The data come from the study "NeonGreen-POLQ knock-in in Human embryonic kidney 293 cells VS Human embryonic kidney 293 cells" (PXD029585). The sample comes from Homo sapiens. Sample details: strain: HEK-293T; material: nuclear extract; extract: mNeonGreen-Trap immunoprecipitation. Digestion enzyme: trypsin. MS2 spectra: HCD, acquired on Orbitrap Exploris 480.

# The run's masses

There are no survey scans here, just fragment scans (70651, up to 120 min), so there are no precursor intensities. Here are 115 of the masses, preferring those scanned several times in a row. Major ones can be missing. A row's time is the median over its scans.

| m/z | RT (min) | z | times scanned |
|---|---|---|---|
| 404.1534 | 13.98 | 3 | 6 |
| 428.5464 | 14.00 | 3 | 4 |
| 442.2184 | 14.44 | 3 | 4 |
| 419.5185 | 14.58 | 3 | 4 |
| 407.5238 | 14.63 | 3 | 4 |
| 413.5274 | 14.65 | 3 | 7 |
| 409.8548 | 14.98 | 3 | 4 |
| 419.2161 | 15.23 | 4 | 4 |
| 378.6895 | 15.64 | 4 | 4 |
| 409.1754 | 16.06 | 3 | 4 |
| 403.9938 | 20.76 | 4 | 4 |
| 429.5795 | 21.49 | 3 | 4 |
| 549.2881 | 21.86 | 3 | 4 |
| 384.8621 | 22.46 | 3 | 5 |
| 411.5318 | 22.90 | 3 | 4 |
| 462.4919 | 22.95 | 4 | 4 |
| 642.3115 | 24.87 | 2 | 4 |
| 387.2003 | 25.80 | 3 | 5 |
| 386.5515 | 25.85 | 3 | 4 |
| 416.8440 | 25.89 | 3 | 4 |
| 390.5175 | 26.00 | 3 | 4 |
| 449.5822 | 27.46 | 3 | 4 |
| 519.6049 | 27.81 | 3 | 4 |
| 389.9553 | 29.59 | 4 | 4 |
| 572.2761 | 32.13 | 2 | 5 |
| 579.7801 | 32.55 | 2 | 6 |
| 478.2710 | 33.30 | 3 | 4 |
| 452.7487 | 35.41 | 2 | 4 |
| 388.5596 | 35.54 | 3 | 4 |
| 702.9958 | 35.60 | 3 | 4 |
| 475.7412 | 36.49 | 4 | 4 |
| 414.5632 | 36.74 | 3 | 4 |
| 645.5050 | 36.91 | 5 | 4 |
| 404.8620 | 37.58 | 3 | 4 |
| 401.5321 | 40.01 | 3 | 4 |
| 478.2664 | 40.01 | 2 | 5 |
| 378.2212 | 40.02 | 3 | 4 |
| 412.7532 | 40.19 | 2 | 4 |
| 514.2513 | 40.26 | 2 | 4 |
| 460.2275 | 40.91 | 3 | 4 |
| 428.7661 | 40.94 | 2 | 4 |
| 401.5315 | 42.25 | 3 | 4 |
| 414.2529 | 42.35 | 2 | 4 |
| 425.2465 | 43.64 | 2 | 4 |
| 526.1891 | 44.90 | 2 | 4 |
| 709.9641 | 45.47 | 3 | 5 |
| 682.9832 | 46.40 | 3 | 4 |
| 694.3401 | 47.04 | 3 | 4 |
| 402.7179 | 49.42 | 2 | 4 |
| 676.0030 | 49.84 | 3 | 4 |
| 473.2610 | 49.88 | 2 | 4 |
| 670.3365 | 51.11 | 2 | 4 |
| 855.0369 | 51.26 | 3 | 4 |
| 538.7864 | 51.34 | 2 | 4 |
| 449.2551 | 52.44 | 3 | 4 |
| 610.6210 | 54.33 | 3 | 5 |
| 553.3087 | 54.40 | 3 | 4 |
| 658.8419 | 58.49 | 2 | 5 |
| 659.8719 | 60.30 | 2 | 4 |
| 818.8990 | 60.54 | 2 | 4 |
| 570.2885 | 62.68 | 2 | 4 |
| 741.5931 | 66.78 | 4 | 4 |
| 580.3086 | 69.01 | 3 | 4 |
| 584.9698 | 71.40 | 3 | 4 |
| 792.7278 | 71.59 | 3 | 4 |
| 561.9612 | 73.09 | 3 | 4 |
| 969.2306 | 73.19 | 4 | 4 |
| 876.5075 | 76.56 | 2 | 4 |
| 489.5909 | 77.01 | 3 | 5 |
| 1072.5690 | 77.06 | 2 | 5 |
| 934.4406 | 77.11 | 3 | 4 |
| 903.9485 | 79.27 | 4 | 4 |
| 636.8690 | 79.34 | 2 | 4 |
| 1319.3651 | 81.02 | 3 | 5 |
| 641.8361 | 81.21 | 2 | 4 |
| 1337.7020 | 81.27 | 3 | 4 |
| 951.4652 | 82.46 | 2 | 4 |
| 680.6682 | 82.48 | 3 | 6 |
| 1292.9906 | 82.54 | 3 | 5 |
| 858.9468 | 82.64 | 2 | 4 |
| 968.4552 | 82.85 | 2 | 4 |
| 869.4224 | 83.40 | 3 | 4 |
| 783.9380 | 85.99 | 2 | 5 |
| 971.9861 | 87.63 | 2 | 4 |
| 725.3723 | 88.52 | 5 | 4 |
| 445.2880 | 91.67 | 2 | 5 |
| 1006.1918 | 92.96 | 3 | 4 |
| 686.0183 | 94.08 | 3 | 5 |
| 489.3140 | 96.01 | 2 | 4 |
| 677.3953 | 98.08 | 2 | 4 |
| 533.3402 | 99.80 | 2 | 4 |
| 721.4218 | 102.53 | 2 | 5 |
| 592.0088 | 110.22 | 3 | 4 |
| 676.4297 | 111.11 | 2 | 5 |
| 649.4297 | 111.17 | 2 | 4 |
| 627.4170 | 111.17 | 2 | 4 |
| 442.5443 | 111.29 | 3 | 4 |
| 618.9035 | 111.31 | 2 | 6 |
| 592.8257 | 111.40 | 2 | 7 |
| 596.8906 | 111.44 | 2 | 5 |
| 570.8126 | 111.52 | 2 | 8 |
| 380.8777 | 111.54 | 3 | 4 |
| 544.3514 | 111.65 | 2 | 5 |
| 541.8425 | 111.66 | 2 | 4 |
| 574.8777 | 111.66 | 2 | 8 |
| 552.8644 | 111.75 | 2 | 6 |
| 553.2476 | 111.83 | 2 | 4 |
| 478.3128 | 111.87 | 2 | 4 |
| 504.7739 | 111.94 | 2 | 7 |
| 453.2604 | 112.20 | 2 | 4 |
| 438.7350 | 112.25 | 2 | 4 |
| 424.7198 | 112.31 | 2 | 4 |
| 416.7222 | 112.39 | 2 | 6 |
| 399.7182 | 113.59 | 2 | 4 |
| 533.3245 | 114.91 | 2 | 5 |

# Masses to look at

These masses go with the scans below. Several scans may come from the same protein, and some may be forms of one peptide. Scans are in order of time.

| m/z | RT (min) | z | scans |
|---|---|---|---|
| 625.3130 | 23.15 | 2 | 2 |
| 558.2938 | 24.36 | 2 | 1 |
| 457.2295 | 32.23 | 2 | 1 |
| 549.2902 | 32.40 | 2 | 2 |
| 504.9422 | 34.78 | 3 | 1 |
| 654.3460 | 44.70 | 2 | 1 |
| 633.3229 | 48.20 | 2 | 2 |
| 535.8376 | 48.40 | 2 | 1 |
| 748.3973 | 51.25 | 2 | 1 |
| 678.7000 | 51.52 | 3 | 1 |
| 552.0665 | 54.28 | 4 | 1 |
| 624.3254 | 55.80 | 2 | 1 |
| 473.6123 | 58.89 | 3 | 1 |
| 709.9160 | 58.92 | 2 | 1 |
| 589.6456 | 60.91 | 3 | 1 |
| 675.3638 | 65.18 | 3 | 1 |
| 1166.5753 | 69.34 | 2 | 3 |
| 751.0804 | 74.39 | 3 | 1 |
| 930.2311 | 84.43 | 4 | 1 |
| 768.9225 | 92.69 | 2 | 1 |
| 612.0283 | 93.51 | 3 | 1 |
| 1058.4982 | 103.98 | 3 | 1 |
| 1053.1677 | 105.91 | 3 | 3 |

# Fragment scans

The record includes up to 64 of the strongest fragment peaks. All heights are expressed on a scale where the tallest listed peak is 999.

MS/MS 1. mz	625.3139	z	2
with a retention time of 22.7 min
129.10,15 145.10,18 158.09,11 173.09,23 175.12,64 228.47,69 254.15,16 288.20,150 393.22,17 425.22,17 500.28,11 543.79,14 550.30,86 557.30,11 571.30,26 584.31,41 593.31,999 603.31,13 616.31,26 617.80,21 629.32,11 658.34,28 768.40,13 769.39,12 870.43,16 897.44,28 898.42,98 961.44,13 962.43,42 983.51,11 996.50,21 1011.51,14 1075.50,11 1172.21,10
Peptide: ATVEREM[Oxidation]ELR, probability 0.99
Peaks accounted for:
a2: 145.10
y1-NH3: 158.09
b2: 173.09
y1: 175.12
b3-H2O: 254.15
y2: 288.20
y6-CH4SO++: 393.22
y6++: 425.22
y4-CH4SO: 500.28
b5: 557.30
precursor-CH4SO++: 593.31
precursor-H2O++: 616.31
b8-CH4SO: 898.42
y7-NH3: 961.44
b8: 962.43
b9-CH4SO: 1011.51
b9: 1075.50

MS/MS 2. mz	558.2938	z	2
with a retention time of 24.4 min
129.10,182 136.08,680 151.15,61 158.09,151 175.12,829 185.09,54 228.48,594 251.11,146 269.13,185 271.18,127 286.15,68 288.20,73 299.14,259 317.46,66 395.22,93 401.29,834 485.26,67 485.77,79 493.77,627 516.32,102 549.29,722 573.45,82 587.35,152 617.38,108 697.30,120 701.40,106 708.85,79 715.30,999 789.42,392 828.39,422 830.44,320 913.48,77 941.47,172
Peptide: ERENADIIR, probability 0.99
Peaks accounted for:
y1-NH3: 158.09
y1: 175.12
b2-NH3: 269.13
y2-NH3: 271.18
b2: 286.15
y2: 288.20
y3: 401.29
y8-NH3++: 485.26
y8++: 493.77
y4: 516.32
precursor-H2O++: 549.29
y5: 587.35
b6-H2O: 697.30
y6: 701.40
b6: 715.30
b7: 828.39
y7: 830.44
b8: 941.47

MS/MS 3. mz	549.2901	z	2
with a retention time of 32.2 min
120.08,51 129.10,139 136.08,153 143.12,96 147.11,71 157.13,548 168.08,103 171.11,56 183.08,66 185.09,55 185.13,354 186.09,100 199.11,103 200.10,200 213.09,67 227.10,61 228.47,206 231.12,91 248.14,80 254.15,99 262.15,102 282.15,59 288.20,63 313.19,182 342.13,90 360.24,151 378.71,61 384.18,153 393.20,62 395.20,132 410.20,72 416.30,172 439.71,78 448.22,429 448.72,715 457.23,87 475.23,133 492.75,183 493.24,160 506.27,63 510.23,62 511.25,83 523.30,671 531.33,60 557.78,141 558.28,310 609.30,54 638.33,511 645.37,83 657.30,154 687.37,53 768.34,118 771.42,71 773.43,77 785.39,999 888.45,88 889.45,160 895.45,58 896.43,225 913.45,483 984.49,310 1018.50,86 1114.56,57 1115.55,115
Peptide: LAQFDYGRK, probability 0.99
Peaks accounted for:
Imm-F: 120.08
y1-H2O: 129.10
Imm-Y: 136.08
y1: 147.11
a2: 157.13
b2: 185.13
AQ internal: 200.10
y4++: 262.15
b3: 313.19
y3: 360.24
y6++: 393.20
y7-H2O++: 448.22
y7-NH3++: 448.72
y7++: 457.23
y8++: 492.75
y4-NH3: 506.27
y4: 523.30
y5: 638.33
y6: 785.39
y7-H2O: 895.45
y7-NH3: 896.43
y7: 913.45
y8: 984.49
Probably co-isolated: QGIETPEDQNDLRK, 3+, precursor 548.27. Ions: b2 186.09, y3 416.30, y4 531.33, y5 645.37, y6 773.43, y7 888.45

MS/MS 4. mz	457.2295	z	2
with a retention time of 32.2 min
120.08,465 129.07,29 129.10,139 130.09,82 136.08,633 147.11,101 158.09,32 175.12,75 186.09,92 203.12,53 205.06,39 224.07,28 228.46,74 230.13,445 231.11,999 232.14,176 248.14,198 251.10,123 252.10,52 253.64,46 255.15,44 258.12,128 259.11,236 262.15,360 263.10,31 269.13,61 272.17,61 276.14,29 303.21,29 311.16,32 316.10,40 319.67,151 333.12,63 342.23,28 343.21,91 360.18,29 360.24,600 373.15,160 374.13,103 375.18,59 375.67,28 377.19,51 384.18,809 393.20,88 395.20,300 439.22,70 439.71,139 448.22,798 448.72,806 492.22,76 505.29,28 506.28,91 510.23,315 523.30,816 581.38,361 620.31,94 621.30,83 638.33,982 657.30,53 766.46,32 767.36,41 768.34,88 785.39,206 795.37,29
Compared with scan 3, the neutral mass is about 184.12 Da lighter. Recurring here: that scan's y1, y3, y4, y4++, y5, y6 and y6++.
Peptide: QFDYGRK, probability 0.99
Peaks accounted for:
Imm-F: 120.08
y1-H2O: 129.10
y1-NH3: 130.09
Imm-Y: 136.08
y1: 147.11
a2: 248.14
y4-NH3++: 253.64
b2-H2O: 258.12
b2-NH3: 259.11
y4++: 262.15
FD internal: 263.10
b2: 276.14
y2: 303.21
y5-NH3++: 311.16
y5++: 319.67
y3-H2O: 342.23
y3-NH3: 343.21
y3: 360.24
b3-H2O: 373.15
b3-NH3: 374.13
b6-H2O++: 375.18
b6-NH3++: 375.67
YGR internal: 377.19
b6++: 384.18
y6++: 393.20
precursor-H2O++: 448.22
precursor-NH3++: 448.72
DYGR internal: 492.22
y4-H2O: 505.29
y4-NH3: 506.28
y4: 523.30
y5-H2O: 620.31
y5-NH3: 621.30
y5: 638.33
y6: 785.39

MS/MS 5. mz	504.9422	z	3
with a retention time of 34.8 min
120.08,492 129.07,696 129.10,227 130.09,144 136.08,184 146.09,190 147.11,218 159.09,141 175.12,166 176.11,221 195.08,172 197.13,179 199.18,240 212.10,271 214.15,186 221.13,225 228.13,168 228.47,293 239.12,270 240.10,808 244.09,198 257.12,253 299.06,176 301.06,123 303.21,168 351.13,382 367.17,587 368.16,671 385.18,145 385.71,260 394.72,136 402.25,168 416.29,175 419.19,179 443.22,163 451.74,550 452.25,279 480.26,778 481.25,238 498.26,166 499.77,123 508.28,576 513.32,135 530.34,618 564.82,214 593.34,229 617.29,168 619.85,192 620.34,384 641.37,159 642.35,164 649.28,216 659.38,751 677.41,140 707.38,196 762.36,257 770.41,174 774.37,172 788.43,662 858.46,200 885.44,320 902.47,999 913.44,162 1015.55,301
Peptide: QQQLLNEENLRK, probability 0.99
Peaks accounted for:
y1-H2O: 129.10
y1-NH3: 130.09
y1: 147.11
LN internal: 228.13
b2-H2O: 239.12
b2-NH3: 240.10
NE internal: 244.09
b2: 257.12
y2: 303.21
b3-H2O: 367.17
b3-NH3: 368.16
b3: 385.18
y6-H2O++: 385.71
y6++: 394.72
y3: 416.29
y7-NH3++: 443.22
y7++: 451.74
b4-H2O: 480.26
b4: 498.26
y8-NH3++: 499.77
y8++: 508.28
y4: 530.34
y9++: 564.82
b5-H2O: 593.34
y10-H2O++: 619.85
y10-NH3++: 620.34
y5-H2O: 641.37
y5: 659.38
b6-H2O: 707.38
y6-H2O: 770.41
y6: 788.43
y7-NH3: 885.44
y7: 902.47
y8: 1015.55

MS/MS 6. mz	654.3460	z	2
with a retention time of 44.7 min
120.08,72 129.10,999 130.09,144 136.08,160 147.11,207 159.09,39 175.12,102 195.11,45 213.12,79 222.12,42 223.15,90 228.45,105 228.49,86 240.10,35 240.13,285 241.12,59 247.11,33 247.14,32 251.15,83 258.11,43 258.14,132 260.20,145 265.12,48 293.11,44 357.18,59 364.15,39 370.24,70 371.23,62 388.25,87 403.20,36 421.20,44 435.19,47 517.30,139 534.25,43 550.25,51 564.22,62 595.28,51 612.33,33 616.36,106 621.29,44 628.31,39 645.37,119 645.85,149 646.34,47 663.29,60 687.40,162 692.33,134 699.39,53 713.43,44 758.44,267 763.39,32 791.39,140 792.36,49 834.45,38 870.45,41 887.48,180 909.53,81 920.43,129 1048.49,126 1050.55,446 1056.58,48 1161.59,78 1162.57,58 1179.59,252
Peptide: KEYEAAVEQLK, probability 0.99
Peaks accounted for:
y1-H2O: 129.10
y1-NH3: 130.09
Imm-Y: 136.08
y1: 147.11
b2-H2O: 240.13
b2-NH3: 241.12
EQ internal: 258.11
b2: 258.14
y2: 260.20
EY-CO internal: 265.12
EY internal: 293.11
VEQ internal: 357.18
YEA internal: 364.15
y3-H2O: 370.24
y3-NH3: 371.23
y3: 388.25
b3-H2O: 403.20
b3: 421.20
YEAA internal: 435.19
y4: 517.30
b4: 550.25
y5: 616.36
b5: 621.29
y6: 687.40
b6: 692.33
y7: 758.44
b7: 791.39
y8-NH3: 870.45
y8: 887.48
b8: 920.43
b9: 1048.49
y9: 1050.55
b10: 1161.59
y10-NH3: 1162.57
y10: 1179.59

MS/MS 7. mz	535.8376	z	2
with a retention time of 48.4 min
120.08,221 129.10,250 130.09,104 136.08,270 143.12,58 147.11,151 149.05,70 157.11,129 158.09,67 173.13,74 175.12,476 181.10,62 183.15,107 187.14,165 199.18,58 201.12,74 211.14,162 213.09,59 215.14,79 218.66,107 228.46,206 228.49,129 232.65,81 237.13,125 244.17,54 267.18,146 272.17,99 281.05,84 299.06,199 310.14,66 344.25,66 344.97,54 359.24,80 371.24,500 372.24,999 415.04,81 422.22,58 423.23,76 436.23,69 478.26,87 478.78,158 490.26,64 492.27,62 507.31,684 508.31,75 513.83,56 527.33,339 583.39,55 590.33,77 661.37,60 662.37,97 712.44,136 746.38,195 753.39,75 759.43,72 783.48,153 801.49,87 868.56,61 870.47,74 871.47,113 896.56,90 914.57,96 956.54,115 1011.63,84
Peptide: RITVLEALR, probability 0.99
Peaks accounted for:
y1-H2O: 157.11
y1-NH3: 158.09
y1: 175.12
y3: 359.24
b3: 371.24
precursor-NH3++: 527.33
b5: 583.39
b6: 712.44
b7: 783.48
y7: 801.49
a8: 868.56
b8: 896.56
y8: 914.57

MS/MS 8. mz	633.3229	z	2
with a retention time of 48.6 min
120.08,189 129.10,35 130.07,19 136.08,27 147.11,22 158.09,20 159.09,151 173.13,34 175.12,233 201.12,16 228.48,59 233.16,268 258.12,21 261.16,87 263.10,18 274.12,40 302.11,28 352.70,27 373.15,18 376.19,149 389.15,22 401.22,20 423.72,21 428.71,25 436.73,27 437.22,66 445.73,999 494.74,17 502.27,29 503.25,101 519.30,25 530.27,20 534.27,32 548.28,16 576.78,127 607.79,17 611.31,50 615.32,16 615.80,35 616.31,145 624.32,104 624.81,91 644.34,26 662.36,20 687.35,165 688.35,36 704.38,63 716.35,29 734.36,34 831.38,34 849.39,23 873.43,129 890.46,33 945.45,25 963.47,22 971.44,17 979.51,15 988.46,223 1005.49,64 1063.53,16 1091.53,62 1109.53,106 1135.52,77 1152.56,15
Peptide: LFDWANTSRR, probability 0.99
Peaks accounted for:
Imm-F: 120.08
y1-NH3: 158.09
Imm-W: 159.09
y1: 175.12
a2: 233.16
WA internal: 258.12
b2: 261.16
FD internal: 263.10
DW-CO internal: 274.12
DW internal: 302.11
y6++: 352.70
DWA internal: 373.15
b3: 376.19
y3-NH3: 401.22
y7-H2O++: 436.73
y7-NH3++: 437.22
y7++: 445.73
y8-NH3++: 494.74
y4-NH3: 502.27
y8++: 503.25
y4: 519.30
y9++: 576.78
y5-NH3: 616.31
precursor-H2O++: 624.32
precursor-NH3++: 624.81
y6-NH3: 687.35
y6: 704.38
y7-NH3: 873.43
y7: 890.46
y8-NH3: 988.46
y8: 1005.49
a9: 1063.53
b9: 1091.53
y9-NH3: 1135.52
y9: 1152.56

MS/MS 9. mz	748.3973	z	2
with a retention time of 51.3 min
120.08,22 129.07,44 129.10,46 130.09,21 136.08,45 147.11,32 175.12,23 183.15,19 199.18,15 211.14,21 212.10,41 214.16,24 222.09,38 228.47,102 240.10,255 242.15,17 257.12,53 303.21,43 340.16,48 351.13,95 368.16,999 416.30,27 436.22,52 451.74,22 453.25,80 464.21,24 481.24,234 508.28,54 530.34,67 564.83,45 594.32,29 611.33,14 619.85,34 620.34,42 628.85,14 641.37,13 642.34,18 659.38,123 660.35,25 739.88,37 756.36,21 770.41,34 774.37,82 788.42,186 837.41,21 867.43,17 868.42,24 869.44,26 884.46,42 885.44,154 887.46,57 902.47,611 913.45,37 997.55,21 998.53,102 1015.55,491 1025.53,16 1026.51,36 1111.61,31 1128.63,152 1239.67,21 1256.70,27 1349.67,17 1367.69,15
Compared with scan 5, the neutral mass is about 17.02 Da lighter. Recurring here: scan 5's y4, y5, y6, y7, y7++, y8, y8++ and y9++. Shifted by that mass: that scan's b2 to 240.10, b3 to 368.16, b4 to 481.24.
Peptide: [Gln->pyro-Glu]-QQQLLNEENLRK, probability 0.99
Peaks accounted for:
y1-H2O: 129.10
y1-NH3: 130.09
y1: 147.11
a2: 212.10
QL-CO internal: 214.16
b2-H2O: 222.09
b2: 240.10
QL internal: 242.15
QQ internal: 257.12
y2: 303.21
a3: 340.16
b3-NH3: 351.13
b3: 368.16
y3: 416.30
y7++: 451.74
a4: 453.25
b4-NH3: 464.21
b4: 481.24
y8++: 508.28
y4: 530.34
y9++: 564.83
b5: 594.32
y10-H2O++: 619.85
y10-NH3++: 620.34
y10++: 628.85
y5-H2O: 641.37
y5: 659.38
precursor-NH3++: 739.88
y6-H2O: 770.41
y6: 788.42
b7: 837.41
y7-H2O: 884.46
y7-NH3: 885.44
y7: 902.47
y8-NH3: 998.53
y8: 1015.55
y9-NH3: 1111.61
y9: 1128.63
y10-NH3: 1239.67
y10: 1256.70
b11: 1349.67

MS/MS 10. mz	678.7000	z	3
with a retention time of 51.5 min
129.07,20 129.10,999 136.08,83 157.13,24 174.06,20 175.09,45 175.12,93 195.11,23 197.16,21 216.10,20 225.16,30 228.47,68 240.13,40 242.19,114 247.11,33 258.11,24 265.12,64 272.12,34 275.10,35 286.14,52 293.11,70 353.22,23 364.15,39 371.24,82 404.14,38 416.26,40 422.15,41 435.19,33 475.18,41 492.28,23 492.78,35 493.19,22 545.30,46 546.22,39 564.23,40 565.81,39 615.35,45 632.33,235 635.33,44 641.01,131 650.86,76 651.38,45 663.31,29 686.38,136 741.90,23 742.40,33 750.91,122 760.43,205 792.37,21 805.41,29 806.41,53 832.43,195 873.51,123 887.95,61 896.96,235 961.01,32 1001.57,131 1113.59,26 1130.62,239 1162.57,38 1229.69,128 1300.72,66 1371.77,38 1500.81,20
Peptide: LKEYEAAVEQLKSEQIR, probability 0.99
Peaks accounted for:
Imm-Y: 136.08
y1: 175.12
b2-NH3: 225.16
b2: 242.19
EQ internal: 258.11
EY-CO internal: 265.12
EAA internal: 272.12
EY-H2O internal: 275.10
EY internal: 293.11
b3-H2O: 353.22
YEA internal: 364.15
y3: 416.26
YEAA internal: 435.19
y8-H2O++: 492.28
y8-NH3++: 492.78
EYEA internal: 493.19
y4: 545.30
y9++: 565.81
y10++: 615.35
y5: 632.33
y16+++: 641.01
y11++: 650.86
y12++: 686.38
y13-H2O++: 741.90
y13-NH3++: 742.40
y13++: 750.91
y6: 760.43
b7: 805.41
y14++: 832.43
y7: 873.51
y15-H2O++: 887.95
y15++: 896.96
y16++: 961.01
y8: 1001.57
y9-NH3: 1113.59
y9: 1130.62
y10: 1229.69
y11: 1300.72
y12: 1371.77
y13: 1500.81

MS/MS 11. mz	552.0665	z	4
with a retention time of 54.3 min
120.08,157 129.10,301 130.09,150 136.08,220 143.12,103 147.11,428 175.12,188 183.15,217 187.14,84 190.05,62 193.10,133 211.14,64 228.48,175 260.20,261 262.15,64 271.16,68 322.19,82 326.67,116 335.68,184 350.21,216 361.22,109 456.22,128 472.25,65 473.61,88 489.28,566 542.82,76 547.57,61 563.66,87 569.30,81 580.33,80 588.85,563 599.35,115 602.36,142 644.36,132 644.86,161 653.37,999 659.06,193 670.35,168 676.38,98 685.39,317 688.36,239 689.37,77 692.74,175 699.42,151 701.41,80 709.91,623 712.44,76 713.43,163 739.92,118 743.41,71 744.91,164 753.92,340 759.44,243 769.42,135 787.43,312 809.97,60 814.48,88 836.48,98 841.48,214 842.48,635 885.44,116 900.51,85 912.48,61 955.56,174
Peptide: ETSRITVLEALRHPIQVSR, probability 0.99
Peaks accounted for:
y1: 175.12
PI-CO internal: 183.15
PI internal: 211.14
y2: 262.15
b6-H2O++: 335.68
y6++: 350.21
y3: 361.22
b4-H2O: 456.22
y4-NH3: 472.25
y12+++: 473.61
y4: 489.28
precursor-H2O++++: 547.57
b5-H2O: 569.30
y10-NH3++: 580.33
y10++: 588.85
y5: 602.36
y11-H2O++: 644.36
y11-NH3++: 644.86
y11++: 653.37
y17+++: 659.06
b6-H2O: 670.35
b12-H2O++: 676.38
b12++: 685.39
b6: 688.36
y18+++: 692.74
y6: 699.42
y12-NH3++: 701.41
y12++: 709.91
b13-H2O++: 744.91
b13++: 753.92
y13++: 759.44
b7-H2O: 769.42
b7: 787.43
y14++: 809.97
y7: 836.48
b8: 900.51

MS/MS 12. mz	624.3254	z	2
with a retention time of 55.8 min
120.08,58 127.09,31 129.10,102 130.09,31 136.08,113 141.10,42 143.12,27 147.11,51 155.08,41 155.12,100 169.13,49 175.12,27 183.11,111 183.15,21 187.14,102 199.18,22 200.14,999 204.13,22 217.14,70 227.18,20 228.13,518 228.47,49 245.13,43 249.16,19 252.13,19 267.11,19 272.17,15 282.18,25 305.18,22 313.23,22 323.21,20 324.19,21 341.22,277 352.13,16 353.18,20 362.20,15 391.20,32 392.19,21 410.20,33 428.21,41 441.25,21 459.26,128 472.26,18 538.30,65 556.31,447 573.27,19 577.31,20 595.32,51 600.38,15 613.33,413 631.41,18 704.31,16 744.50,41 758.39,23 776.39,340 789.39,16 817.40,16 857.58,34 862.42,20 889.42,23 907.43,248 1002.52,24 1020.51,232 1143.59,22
Peptide: NILMYGPPGTGK, probability 0.99
Peaks accounted for:
GP-CO internal: 127.09
y1-H2O: 129.10
y1-NH3: 130.09
Imm-Y: 136.08
y1: 147.11
GP internal: 155.08
IL-CO internal: 199.18
a2: 200.14
y2: 204.13
LM-CO internal: 217.14
IL internal: 227.18
b2: 228.13
LM internal: 245.13
GPP internal: 252.13
y3: 305.18
b3-H2O: 323.21
b3-NH3: 324.19
b3: 341.22
MYG internal: 352.13
PPGT internal: 353.18
y4: 362.20
PPGTG internal: 410.20
y5-H2O: 441.25
y5: 459.26
b4: 472.26
y6-H2O: 538.30
y6: 556.31
y7-H2O: 595.32
y7: 613.33
y8: 776.39
y9-H2O: 889.42
y9: 907.43
Probably co-isolated: NLYIISVKGIK, 2+, precursor 624.39. Ions: b3 391.20, y6 631.41, y7 744.50, y8 857.58

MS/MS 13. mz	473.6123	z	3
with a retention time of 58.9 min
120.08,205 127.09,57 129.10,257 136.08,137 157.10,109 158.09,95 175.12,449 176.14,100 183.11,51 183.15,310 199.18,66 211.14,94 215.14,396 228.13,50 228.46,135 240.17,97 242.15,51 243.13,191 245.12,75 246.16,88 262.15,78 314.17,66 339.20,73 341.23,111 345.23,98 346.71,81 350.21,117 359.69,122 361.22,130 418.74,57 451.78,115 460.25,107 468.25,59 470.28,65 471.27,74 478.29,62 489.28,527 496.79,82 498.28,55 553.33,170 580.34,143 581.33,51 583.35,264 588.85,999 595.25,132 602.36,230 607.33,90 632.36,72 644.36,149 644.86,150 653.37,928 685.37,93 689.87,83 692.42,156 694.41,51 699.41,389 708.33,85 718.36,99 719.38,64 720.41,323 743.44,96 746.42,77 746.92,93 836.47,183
Compared with scan 11, the neutral mass is about 786.42 Da lighter. The peaks in common include that scan's y3, y4, y5, y6, y6++, y7, y10++ and y11++.
Peptide: LEALRHPIQVSR, probability 0.99
Peaks accounted for:
y1-NH3: 158.09
y1: 175.12
PI-CO internal: 183.15
PI internal: 211.14
a2: 215.14
QV internal: 228.13
IQ internal: 242.15
b2: 243.13
y2-NH3: 245.12
y2: 262.15
b3: 314.17
PIQ internal: 339.20
ALR internal: 341.23
y6++: 350.21
y3: 361.22
y7++: 418.74
y4-H2O: 471.27
ALRH internal: 478.29
y4: 489.28
y8++: 496.79
y9++: 553.33
y10-NH3++: 580.34
b5: 583.35
y10++: 588.85
y5: 602.36
y11-H2O++: 644.36
y11-NH3++: 644.86
y11++: 653.37
a6: 692.42
y6: 699.41
b6: 720.41
y7: 836.47

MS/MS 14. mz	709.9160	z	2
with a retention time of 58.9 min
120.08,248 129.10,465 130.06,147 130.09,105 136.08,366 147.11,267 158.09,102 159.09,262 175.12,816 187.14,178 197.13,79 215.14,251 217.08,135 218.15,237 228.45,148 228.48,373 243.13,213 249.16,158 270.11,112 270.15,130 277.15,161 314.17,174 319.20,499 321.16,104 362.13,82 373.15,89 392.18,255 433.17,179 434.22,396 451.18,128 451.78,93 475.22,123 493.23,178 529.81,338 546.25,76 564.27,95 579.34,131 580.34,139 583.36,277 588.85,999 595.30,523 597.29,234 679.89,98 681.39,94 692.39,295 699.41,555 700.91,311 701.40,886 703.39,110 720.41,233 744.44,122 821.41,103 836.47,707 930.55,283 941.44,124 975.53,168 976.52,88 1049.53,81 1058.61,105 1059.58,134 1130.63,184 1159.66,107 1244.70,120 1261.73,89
Same neutral mass as scan 13, in a different charge state and at about the same time. Recurring here: that scan's b2, b3, b5, b6, y1, y6, y7 and y10++.
Peptide: LEALRHPIQVSR, probability 0.99
Peaks accounted for:
y1-NH3: 158.09
y1: 175.12
a2: 215.14
b2: 243.13
b3: 314.17
b9++: 529.81
b10++: 579.34
y10-NH3++: 580.34
b5: 583.36
y10++: 588.85
y6: 699.41
precursor-H2O++: 700.91
precursor-NH3++: 701.40
b6-NH3: 703.39
b6: 720.41
y7: 836.47
b8: 930.55
b9: 1058.61
y10-NH3: 1159.66
b11: 1244.70

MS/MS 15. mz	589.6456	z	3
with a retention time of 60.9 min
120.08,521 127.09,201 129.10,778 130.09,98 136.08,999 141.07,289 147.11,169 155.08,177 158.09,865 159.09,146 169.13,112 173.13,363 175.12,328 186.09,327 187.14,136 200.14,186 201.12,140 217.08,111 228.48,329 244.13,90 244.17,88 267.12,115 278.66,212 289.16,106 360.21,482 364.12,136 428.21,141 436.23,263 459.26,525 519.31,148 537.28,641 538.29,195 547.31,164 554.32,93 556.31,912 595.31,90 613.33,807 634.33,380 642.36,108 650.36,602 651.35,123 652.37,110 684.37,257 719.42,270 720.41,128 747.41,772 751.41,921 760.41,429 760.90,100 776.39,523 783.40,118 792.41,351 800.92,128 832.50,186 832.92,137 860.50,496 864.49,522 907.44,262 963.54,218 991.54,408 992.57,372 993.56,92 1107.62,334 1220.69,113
Relative to scan 12, this peptide measures about 519.28 Da heavier. Shared peaks include that scan's y1, y5, y6, y7, y8 and y9. Moved by the same mass: scan 12's b2 to 747.41 (b6 here), b3 to 860.50 (b7 here), b4 to 991.54 (b8 here).
Peptide: SLYRNILMYGPPGTGK, probability 0.99
Peaks accounted for:
y1-H2O: 129.10
y1-NH3: 130.09
Imm-Y: 136.08
y1: 147.11
a2: 173.13
b2: 201.12
y6++: 278.66
y5: 459.26
y6: 556.31
y7: 613.33
b5: 634.33
a6: 719.42
b6: 747.41
y8: 776.39
a7: 832.50
b7: 860.50
y9: 907.44
a8: 963.54
b8: 991.54
Probably co-isolated: NASEM[Oxidation]IDKLTLTFNR, 3+, precursor 590.30. Ions: y1 175.12, b2 186.09, y2 289.16, y3 436.23, y4 537.28, y5 650.36, y6 751.41, y7 864.49, y9 1107.62, y10 1220.69

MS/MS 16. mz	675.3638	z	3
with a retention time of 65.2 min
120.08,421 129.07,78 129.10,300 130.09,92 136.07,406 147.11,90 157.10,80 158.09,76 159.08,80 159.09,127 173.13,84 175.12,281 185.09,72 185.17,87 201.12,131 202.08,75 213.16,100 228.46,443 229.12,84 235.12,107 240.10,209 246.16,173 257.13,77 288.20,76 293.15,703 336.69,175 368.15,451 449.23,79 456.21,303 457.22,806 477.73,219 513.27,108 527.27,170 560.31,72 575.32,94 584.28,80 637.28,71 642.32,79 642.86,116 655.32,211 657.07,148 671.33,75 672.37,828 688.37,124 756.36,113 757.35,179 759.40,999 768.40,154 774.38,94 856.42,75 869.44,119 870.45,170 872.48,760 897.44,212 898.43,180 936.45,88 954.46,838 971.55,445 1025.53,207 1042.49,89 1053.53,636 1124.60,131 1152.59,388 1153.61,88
Peptide: SRPQDALEGVVLSPSLEAR, probability 0.99
Peaks accounted for:
GV-CO internal: 129.10
GV internal: 157.10
y1-NH3: 158.09
LS-CO internal: 173.13
y1: 175.12
SP internal: 185.09
VL-CO internal: 185.17
LS internal: 201.12
VL internal: 213.16
y2: 246.16
y6++: 336.69
b8++: 449.23
b9++: 477.73
b10++: 527.27
y5: 575.32
b5: 584.28
b6: 655.32
y6: 672.37
y7: 759.40
b7: 768.40
a8: 869.44
y8: 872.48
b8: 897.44
b9-H2O: 936.45
b9: 954.46
y9: 971.55
a10: 1025.53
b10: 1053.53
a11: 1124.60
b11: 1152.59

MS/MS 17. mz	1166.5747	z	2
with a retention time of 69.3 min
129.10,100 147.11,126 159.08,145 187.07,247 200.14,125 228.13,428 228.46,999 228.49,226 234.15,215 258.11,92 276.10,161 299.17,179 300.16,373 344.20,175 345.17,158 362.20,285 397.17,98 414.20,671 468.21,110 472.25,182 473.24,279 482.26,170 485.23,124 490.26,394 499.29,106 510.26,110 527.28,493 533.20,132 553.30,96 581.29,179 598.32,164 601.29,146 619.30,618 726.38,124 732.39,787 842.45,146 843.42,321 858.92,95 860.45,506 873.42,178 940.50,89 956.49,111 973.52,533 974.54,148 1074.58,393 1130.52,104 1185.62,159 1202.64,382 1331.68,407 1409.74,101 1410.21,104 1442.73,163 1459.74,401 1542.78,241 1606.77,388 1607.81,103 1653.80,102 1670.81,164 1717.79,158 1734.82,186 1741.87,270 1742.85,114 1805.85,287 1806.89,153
Peptide: DALNLAQM[Oxidation]QEQTLQLEQQSK, probability 0.99
Peaks accounted for:
y1-H2O: 129.10
y1: 147.11
a2: 159.08
b2: 187.07
LN-CO internal: 200.14
LN internal: 228.13
y2: 234.15
QE internal: 258.11
QM[Oxidation] internal: 276.10
ALN internal: 299.17
b3: 300.16
y3-H2O: 344.20
y3-NH3: 345.17
y3: 362.20
b4-NH3: 397.17
b4: 414.20
y4-H2O: 472.25
y4-NH3: 473.24
y4: 490.26
a5: 499.29
b5-NH3: 510.26
b5: 527.28
QM[Oxidation]QE internal: 533.20
b6-NH3: 581.29
b6: 598.32
y5-H2O: 601.29
y5: 619.30
b7: 726.38
y6: 732.39
y7-H2O: 842.45
y7-NH3: 843.42
y14-H2O++: 858.92
y7: 860.45
b8: 873.42
y8-NH3: 956.49
y8: 973.52
y9: 1074.58
b10: 1130.52
y10-NH3: 1185.62
y10: 1202.64
y11: 1331.68
y12-NH3: 1442.73
y12: 1459.74
y13-CH4SO: 1542.78
y13: 1606.77
y14-NH3: 1717.79
y14: 1734.82
y15-CH4SO: 1741.87
y15: 1805.85

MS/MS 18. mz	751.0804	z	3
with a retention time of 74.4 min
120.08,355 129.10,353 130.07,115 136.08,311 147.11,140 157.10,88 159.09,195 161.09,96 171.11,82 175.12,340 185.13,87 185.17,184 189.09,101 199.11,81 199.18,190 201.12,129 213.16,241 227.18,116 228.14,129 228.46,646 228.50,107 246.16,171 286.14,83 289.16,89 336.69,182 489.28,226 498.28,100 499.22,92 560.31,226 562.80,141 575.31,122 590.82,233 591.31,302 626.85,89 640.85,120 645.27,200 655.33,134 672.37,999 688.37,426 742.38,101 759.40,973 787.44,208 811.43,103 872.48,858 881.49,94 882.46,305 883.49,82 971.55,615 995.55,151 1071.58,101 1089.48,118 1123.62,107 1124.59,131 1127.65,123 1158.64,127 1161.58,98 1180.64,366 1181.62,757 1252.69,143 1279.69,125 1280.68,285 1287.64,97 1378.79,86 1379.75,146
Against scan 16, this peptide measures about 227.15 Da heavier. The peaks in common include that scan's y1, y2, y5, y6, y6++, y7, y8 and y9. Moved by the same mass, divided by the ion's charge: that scan's b5 to 811.43 (b7 here), b6 to 882.46 (b8 here), b7 to 995.55 (b9 here), b8 to 1124.59 (b10 here), b8++ to 562.80 (b10++ here).
Peptide: LLSRPQ[Deamidated]DALEGVVLSPSLEAR, probability 0.95
Peaks accounted for:
GV-CO internal: 129.10
GV internal: 157.10
y1: 175.12
AL internal: 185.13
VL-CO internal: 185.17
a2: 199.18
LS internal: 201.12
VL internal: 213.16
b2: 227.18
y2: 246.16
EGV internal: 286.14
y6++: 336.69
b9-H2O++: 489.28
b9++: 498.28
b10++: 562.80
y5: 575.31
b11++: 591.31
b12++: 640.85
y6-NH3: 655.33
y6: 672.37
y7: 759.40
b7: 811.43
y8: 872.48
b8: 882.46
y9: 971.55
b9: 995.55
b10: 1124.59
y11: 1127.65
b11: 1181.62
a12: 1252.69
b12: 1280.68
b13: 1379.75

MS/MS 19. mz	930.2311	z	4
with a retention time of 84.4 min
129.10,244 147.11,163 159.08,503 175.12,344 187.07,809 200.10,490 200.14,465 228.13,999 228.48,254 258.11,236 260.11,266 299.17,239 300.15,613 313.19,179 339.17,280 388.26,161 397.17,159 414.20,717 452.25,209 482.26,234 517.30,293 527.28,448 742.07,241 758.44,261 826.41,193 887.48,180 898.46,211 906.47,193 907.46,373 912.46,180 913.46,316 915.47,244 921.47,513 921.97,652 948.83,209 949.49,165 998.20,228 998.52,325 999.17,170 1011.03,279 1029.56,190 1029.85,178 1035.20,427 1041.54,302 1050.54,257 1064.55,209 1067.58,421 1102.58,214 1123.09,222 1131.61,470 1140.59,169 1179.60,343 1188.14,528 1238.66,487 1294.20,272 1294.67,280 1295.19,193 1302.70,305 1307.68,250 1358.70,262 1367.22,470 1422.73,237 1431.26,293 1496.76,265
Compared with scan 6, this peptide measures about 2410.22 Da heavier. Recurring here: scan 6's y1, y3, y4, y7, y8, y9 and y10.
Peptide: DALNLAQMQEQTLQLEQQSKLKEYEAAVEQLK, probability 0.99
Peaks accounted for:
y1-H2O: 129.10
y1: 147.11
a2: 159.08
b2: 187.07
AQ internal: 200.10
LN-CO internal: 200.14
LN internal: 228.13
QE internal: 258.11
QM internal: 260.11
ALN internal: 299.17
b3: 300.15
LAQ internal: 313.19
y3: 388.26
b4-NH3: 397.17
b4: 414.20
y4: 517.30
b5: 527.28
y7: 758.44
y8: 887.48
y25+++: 998.20
y17++: 1011.03
y9: 1050.54
y27+++: 1064.55
y18++: 1067.58
y19-NH3++: 1123.09
y19++: 1131.61
y10: 1179.60
y20++: 1188.14
y21++: 1238.66
y22-NH3++: 1294.20
y22++: 1302.70
y11: 1307.68
y23-NH3++: 1358.70
y23++: 1367.22
y24-NH3++: 1422.73
y24++: 1431.26
y25++: 1496.76

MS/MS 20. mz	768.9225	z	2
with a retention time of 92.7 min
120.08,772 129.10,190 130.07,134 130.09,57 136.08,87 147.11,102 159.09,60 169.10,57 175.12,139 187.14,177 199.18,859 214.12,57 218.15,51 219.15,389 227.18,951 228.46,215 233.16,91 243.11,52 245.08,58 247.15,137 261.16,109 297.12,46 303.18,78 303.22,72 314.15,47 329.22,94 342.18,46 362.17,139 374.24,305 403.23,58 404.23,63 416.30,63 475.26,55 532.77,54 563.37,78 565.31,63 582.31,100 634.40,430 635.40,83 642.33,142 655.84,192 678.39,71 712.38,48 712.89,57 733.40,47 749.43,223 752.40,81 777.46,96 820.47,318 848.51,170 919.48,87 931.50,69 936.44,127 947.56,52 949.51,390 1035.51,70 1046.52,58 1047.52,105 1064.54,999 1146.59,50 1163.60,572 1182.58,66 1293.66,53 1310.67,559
Peptide: LLFVDEADAFLRK, probability 0.99
Peaks accounted for:
Imm-F: 120.08
y1-H2O: 129.10
y1-NH3: 130.09
y1: 147.11
a2: 199.18
FV-CO internal: 219.15
b2: 227.18
LF-CO internal: 233.16
DE internal: 245.08
FV internal: 247.15
LF internal: 261.16
y2: 303.22
FVD internal: 362.17
b3: 374.24
y3: 416.30
y8++: 475.26
y9++: 532.77
y4: 563.37
y10++: 582.31
y5: 634.40
y11++: 655.84
y12++: 712.38
y12++ isotope: 712.89
y6: 749.43
y7: 820.47
y8-H2O: 931.50
y8: 949.51
y9-H2O: 1046.52
y9-NH3: 1047.52
y9: 1064.54
y10: 1163.60
y11-NH3: 1293.66
y11: 1310.67

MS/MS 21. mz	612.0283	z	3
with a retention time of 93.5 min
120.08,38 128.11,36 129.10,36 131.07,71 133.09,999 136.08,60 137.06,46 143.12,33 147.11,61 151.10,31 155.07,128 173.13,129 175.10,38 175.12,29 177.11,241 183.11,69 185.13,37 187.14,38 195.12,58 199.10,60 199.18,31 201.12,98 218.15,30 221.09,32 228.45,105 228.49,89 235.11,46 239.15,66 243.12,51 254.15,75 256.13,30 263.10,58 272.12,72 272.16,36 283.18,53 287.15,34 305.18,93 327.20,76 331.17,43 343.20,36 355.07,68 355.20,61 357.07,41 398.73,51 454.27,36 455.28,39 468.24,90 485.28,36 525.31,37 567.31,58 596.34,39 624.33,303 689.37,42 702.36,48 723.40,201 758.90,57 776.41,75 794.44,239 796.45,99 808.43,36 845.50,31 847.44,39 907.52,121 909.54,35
Peptide: VTATVAGLTLLAVGVYSAK, probability 0.99
Peaks accounted for:
y1-H2O: 129.10
Imm-Y: 136.08
y1: 147.11
a2: 173.13
b2-H2O: 183.11
b2: 201.12
y2: 218.15
b3-H2O: 254.15
b3: 272.16
y3: 305.18
AVGV internal: 327.20
ATVA internal: 343.20
b4-H2O: 355.20
y9++: 454.27
y4: 468.24
b6-H2O: 525.31
y5: 567.31
y6: 624.33
y7: 723.40
y8: 794.44
b9-H2O: 796.45
y9: 907.52
b10-H2O: 909.54

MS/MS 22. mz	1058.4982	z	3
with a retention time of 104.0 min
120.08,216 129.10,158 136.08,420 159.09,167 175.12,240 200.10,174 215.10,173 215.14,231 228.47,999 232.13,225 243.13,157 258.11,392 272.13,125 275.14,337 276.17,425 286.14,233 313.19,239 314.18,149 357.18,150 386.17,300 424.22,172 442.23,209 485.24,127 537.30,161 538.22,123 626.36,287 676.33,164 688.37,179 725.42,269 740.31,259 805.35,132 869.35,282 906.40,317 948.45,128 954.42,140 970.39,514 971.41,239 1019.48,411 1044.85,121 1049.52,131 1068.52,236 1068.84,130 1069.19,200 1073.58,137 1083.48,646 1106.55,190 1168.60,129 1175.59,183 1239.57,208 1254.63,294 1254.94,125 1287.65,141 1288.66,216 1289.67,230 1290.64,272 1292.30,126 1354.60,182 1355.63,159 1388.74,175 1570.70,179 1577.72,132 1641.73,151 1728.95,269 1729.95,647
Peptide: EIAQLAVSWQATAYASEDGVLTEAMM[Oxidation]DTR, probability 0.85; else EIAQLAVSWQATAYASEDGVLTEAM[Oxidation]MDTR, probability 0.15
These differ only in where the modification sits.
Peaks accounted for, taking the likeliest candidate:
Imm-Y: 136.08
Imm-W: 159.09
y1: 175.12
a2: 215.14
b2: 243.13
DGV internal: 272.13
y2: 276.17
IAQ internal: 313.19
b4-H2O: 424.22
b4: 442.23
b5-H2O: 537.30
y4: 538.22
b6: 626.36
b7: 725.42
y6: 740.31
y7-CH4SO: 805.35
y7: 869.35
y8-CH4SO: 906.40
y8: 970.39
y9-CH4SO: 1019.48
y9: 1083.48
y11: 1239.57
y12: 1354.60
y14: 1570.70
y15-CH4SO: 1577.72
y15: 1641.73

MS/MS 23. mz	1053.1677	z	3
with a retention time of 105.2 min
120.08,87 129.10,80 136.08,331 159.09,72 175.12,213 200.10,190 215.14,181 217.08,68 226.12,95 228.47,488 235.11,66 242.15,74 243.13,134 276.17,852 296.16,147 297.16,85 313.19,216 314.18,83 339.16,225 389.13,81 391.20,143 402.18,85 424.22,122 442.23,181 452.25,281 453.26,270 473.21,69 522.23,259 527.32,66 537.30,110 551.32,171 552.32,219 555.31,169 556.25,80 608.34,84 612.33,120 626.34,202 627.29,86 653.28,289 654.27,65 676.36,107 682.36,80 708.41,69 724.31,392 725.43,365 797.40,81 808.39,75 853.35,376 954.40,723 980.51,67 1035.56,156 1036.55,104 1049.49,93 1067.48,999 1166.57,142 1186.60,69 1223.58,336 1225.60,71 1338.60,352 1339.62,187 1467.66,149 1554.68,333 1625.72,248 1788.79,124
Against scan 22, this peptide measures about 15.99 Da lighter. The peaks in common include scan 22's b2, b4, b6, b7, y1 and y2. Shifted by that mass: scan 22's y4 to 522.23, y6 to 724.31, y7 to 853.35, y8 to 954.40, y9 to 1067.48.
Peptide: EIAQLAVSWQATAYASEDGVLTEAMMDTR, probability 0.99
Peaks accounted for:
Imm-Y: 136.08
Imm-W: 159.09
y1: 175.12
AQ internal: 200.10
a2: 215.14
SE internal: 217.08
AY internal: 235.11
QL internal: 242.15
b2: 243.13
y2: 276.17
b3-H2O: 296.16
IAQ internal: 313.19
b3: 314.18
SEDG internal: 389.13
y3: 391.20
SWQ internal: 402.18
b4-H2O: 424.22
b4: 442.23
SWQA internal: 473.21
y4: 522.23
a5: 527.32
b5-H2O: 537.30
b5: 555.31
b6-H2O: 608.34
b6: 626.34
y5: 653.28
y6: 724.31
b7: 725.43
y7: 853.35
y8: 954.40
b9-H2O: 980.51
y9-H2O: 1049.49
y9: 1067.48
y10: 1166.57
y11: 1223.58
y12: 1338.60
y13: 1467.66
y14: 1554.68
y15: 1625.72
y16: 1788.79

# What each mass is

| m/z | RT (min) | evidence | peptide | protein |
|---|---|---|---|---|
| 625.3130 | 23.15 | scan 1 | ATVEREM[Oxidation]ELR | ATAD3A (or a close relative) |
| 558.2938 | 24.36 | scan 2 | ERENADIIR | ATAD3A (or a close relative) |
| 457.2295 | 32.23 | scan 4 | QFDYGRK | ATAD3A (or a close relative) |
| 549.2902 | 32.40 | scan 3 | LAQFDYGRK | ATAD3A (or a close relative) |
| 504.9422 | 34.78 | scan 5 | QQQLLNEENLRK | ATAD3A (or a close relative) |
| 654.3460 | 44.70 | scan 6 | KEYEAAVEQLK | ATAD3A (or a close relative) |
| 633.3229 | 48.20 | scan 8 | LFDWANTSRR | ATAD3A (or a close relative) |
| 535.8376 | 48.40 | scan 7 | RITVLEALR | ATAD3A (or a close relative) |
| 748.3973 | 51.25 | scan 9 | [Gln->pyro-Glu]-QQQLLNEENLRK | ATAD3A (or a close relative) |
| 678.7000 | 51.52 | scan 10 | LKEYEAAVEQLKSEQIR | ATAD3A (or a close relative) |
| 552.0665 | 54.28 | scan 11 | ETSRITVLEALRHPIQVSR | ATAD3A (or a close relative) |
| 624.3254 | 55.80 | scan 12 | NILMYGPPGTGK | ATAD3A |
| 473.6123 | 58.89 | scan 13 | LEALRHPIQVSR | ATAD3A (or a close relative) |
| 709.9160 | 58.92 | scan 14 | LEALRHPIQVSR | ATAD3A (or a close relative) |
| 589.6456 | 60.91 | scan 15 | SLYRNILMYGPPGTGK | ATAD3A |
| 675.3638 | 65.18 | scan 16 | SRPQDALEGVVLSPSLEAR | ATAD3A |
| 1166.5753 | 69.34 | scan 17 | DALNLAQM[Oxidation]QEQTLQLEQQSK | ATAD3A (or a close relative) |
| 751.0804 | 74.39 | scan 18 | LLSRPQ[Deamidated]DALEGVVLSPSLEAR | ATAD3A |
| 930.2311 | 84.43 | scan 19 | DALNLAQMQEQTLQLEQQSKLKEYEAAVEQLK | ATAD3A |
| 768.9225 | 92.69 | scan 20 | LLFVDEADAFLRK | ATAD3A (or a close relative) |
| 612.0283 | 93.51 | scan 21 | VTATVAGLTLLAVGVYSAK | ATAD3A (or a close relative) |
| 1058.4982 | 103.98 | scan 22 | EIAQLAVSWQATAYASEDGVLTEAMM[Oxidation]DTR (site uncertain) | ATAD3A |
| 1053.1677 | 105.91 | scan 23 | EIAQLAVSWQATAYASEDGVLTEAMMDTR | ATAD3A |

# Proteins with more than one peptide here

- Scans 1, 2, 3, 4, 5, 6, 7, 8, 9, 10, 11, 12, 13, 14, 15, 16, 17, 18, 19, 20, 21, 22 and 23: 20 peptides of ATPase family AAA domain-containing protein 3A (ATAD3A, Q9NVI7). These scans cover residues 73-109, 147-158, 172-181, 200-208, 247-265, 287-305, 307-327, 343-358, 395-404, 407-419, 506-514 and 529-557 of its 586 residues. 14 of the peptides could also come from a close relative.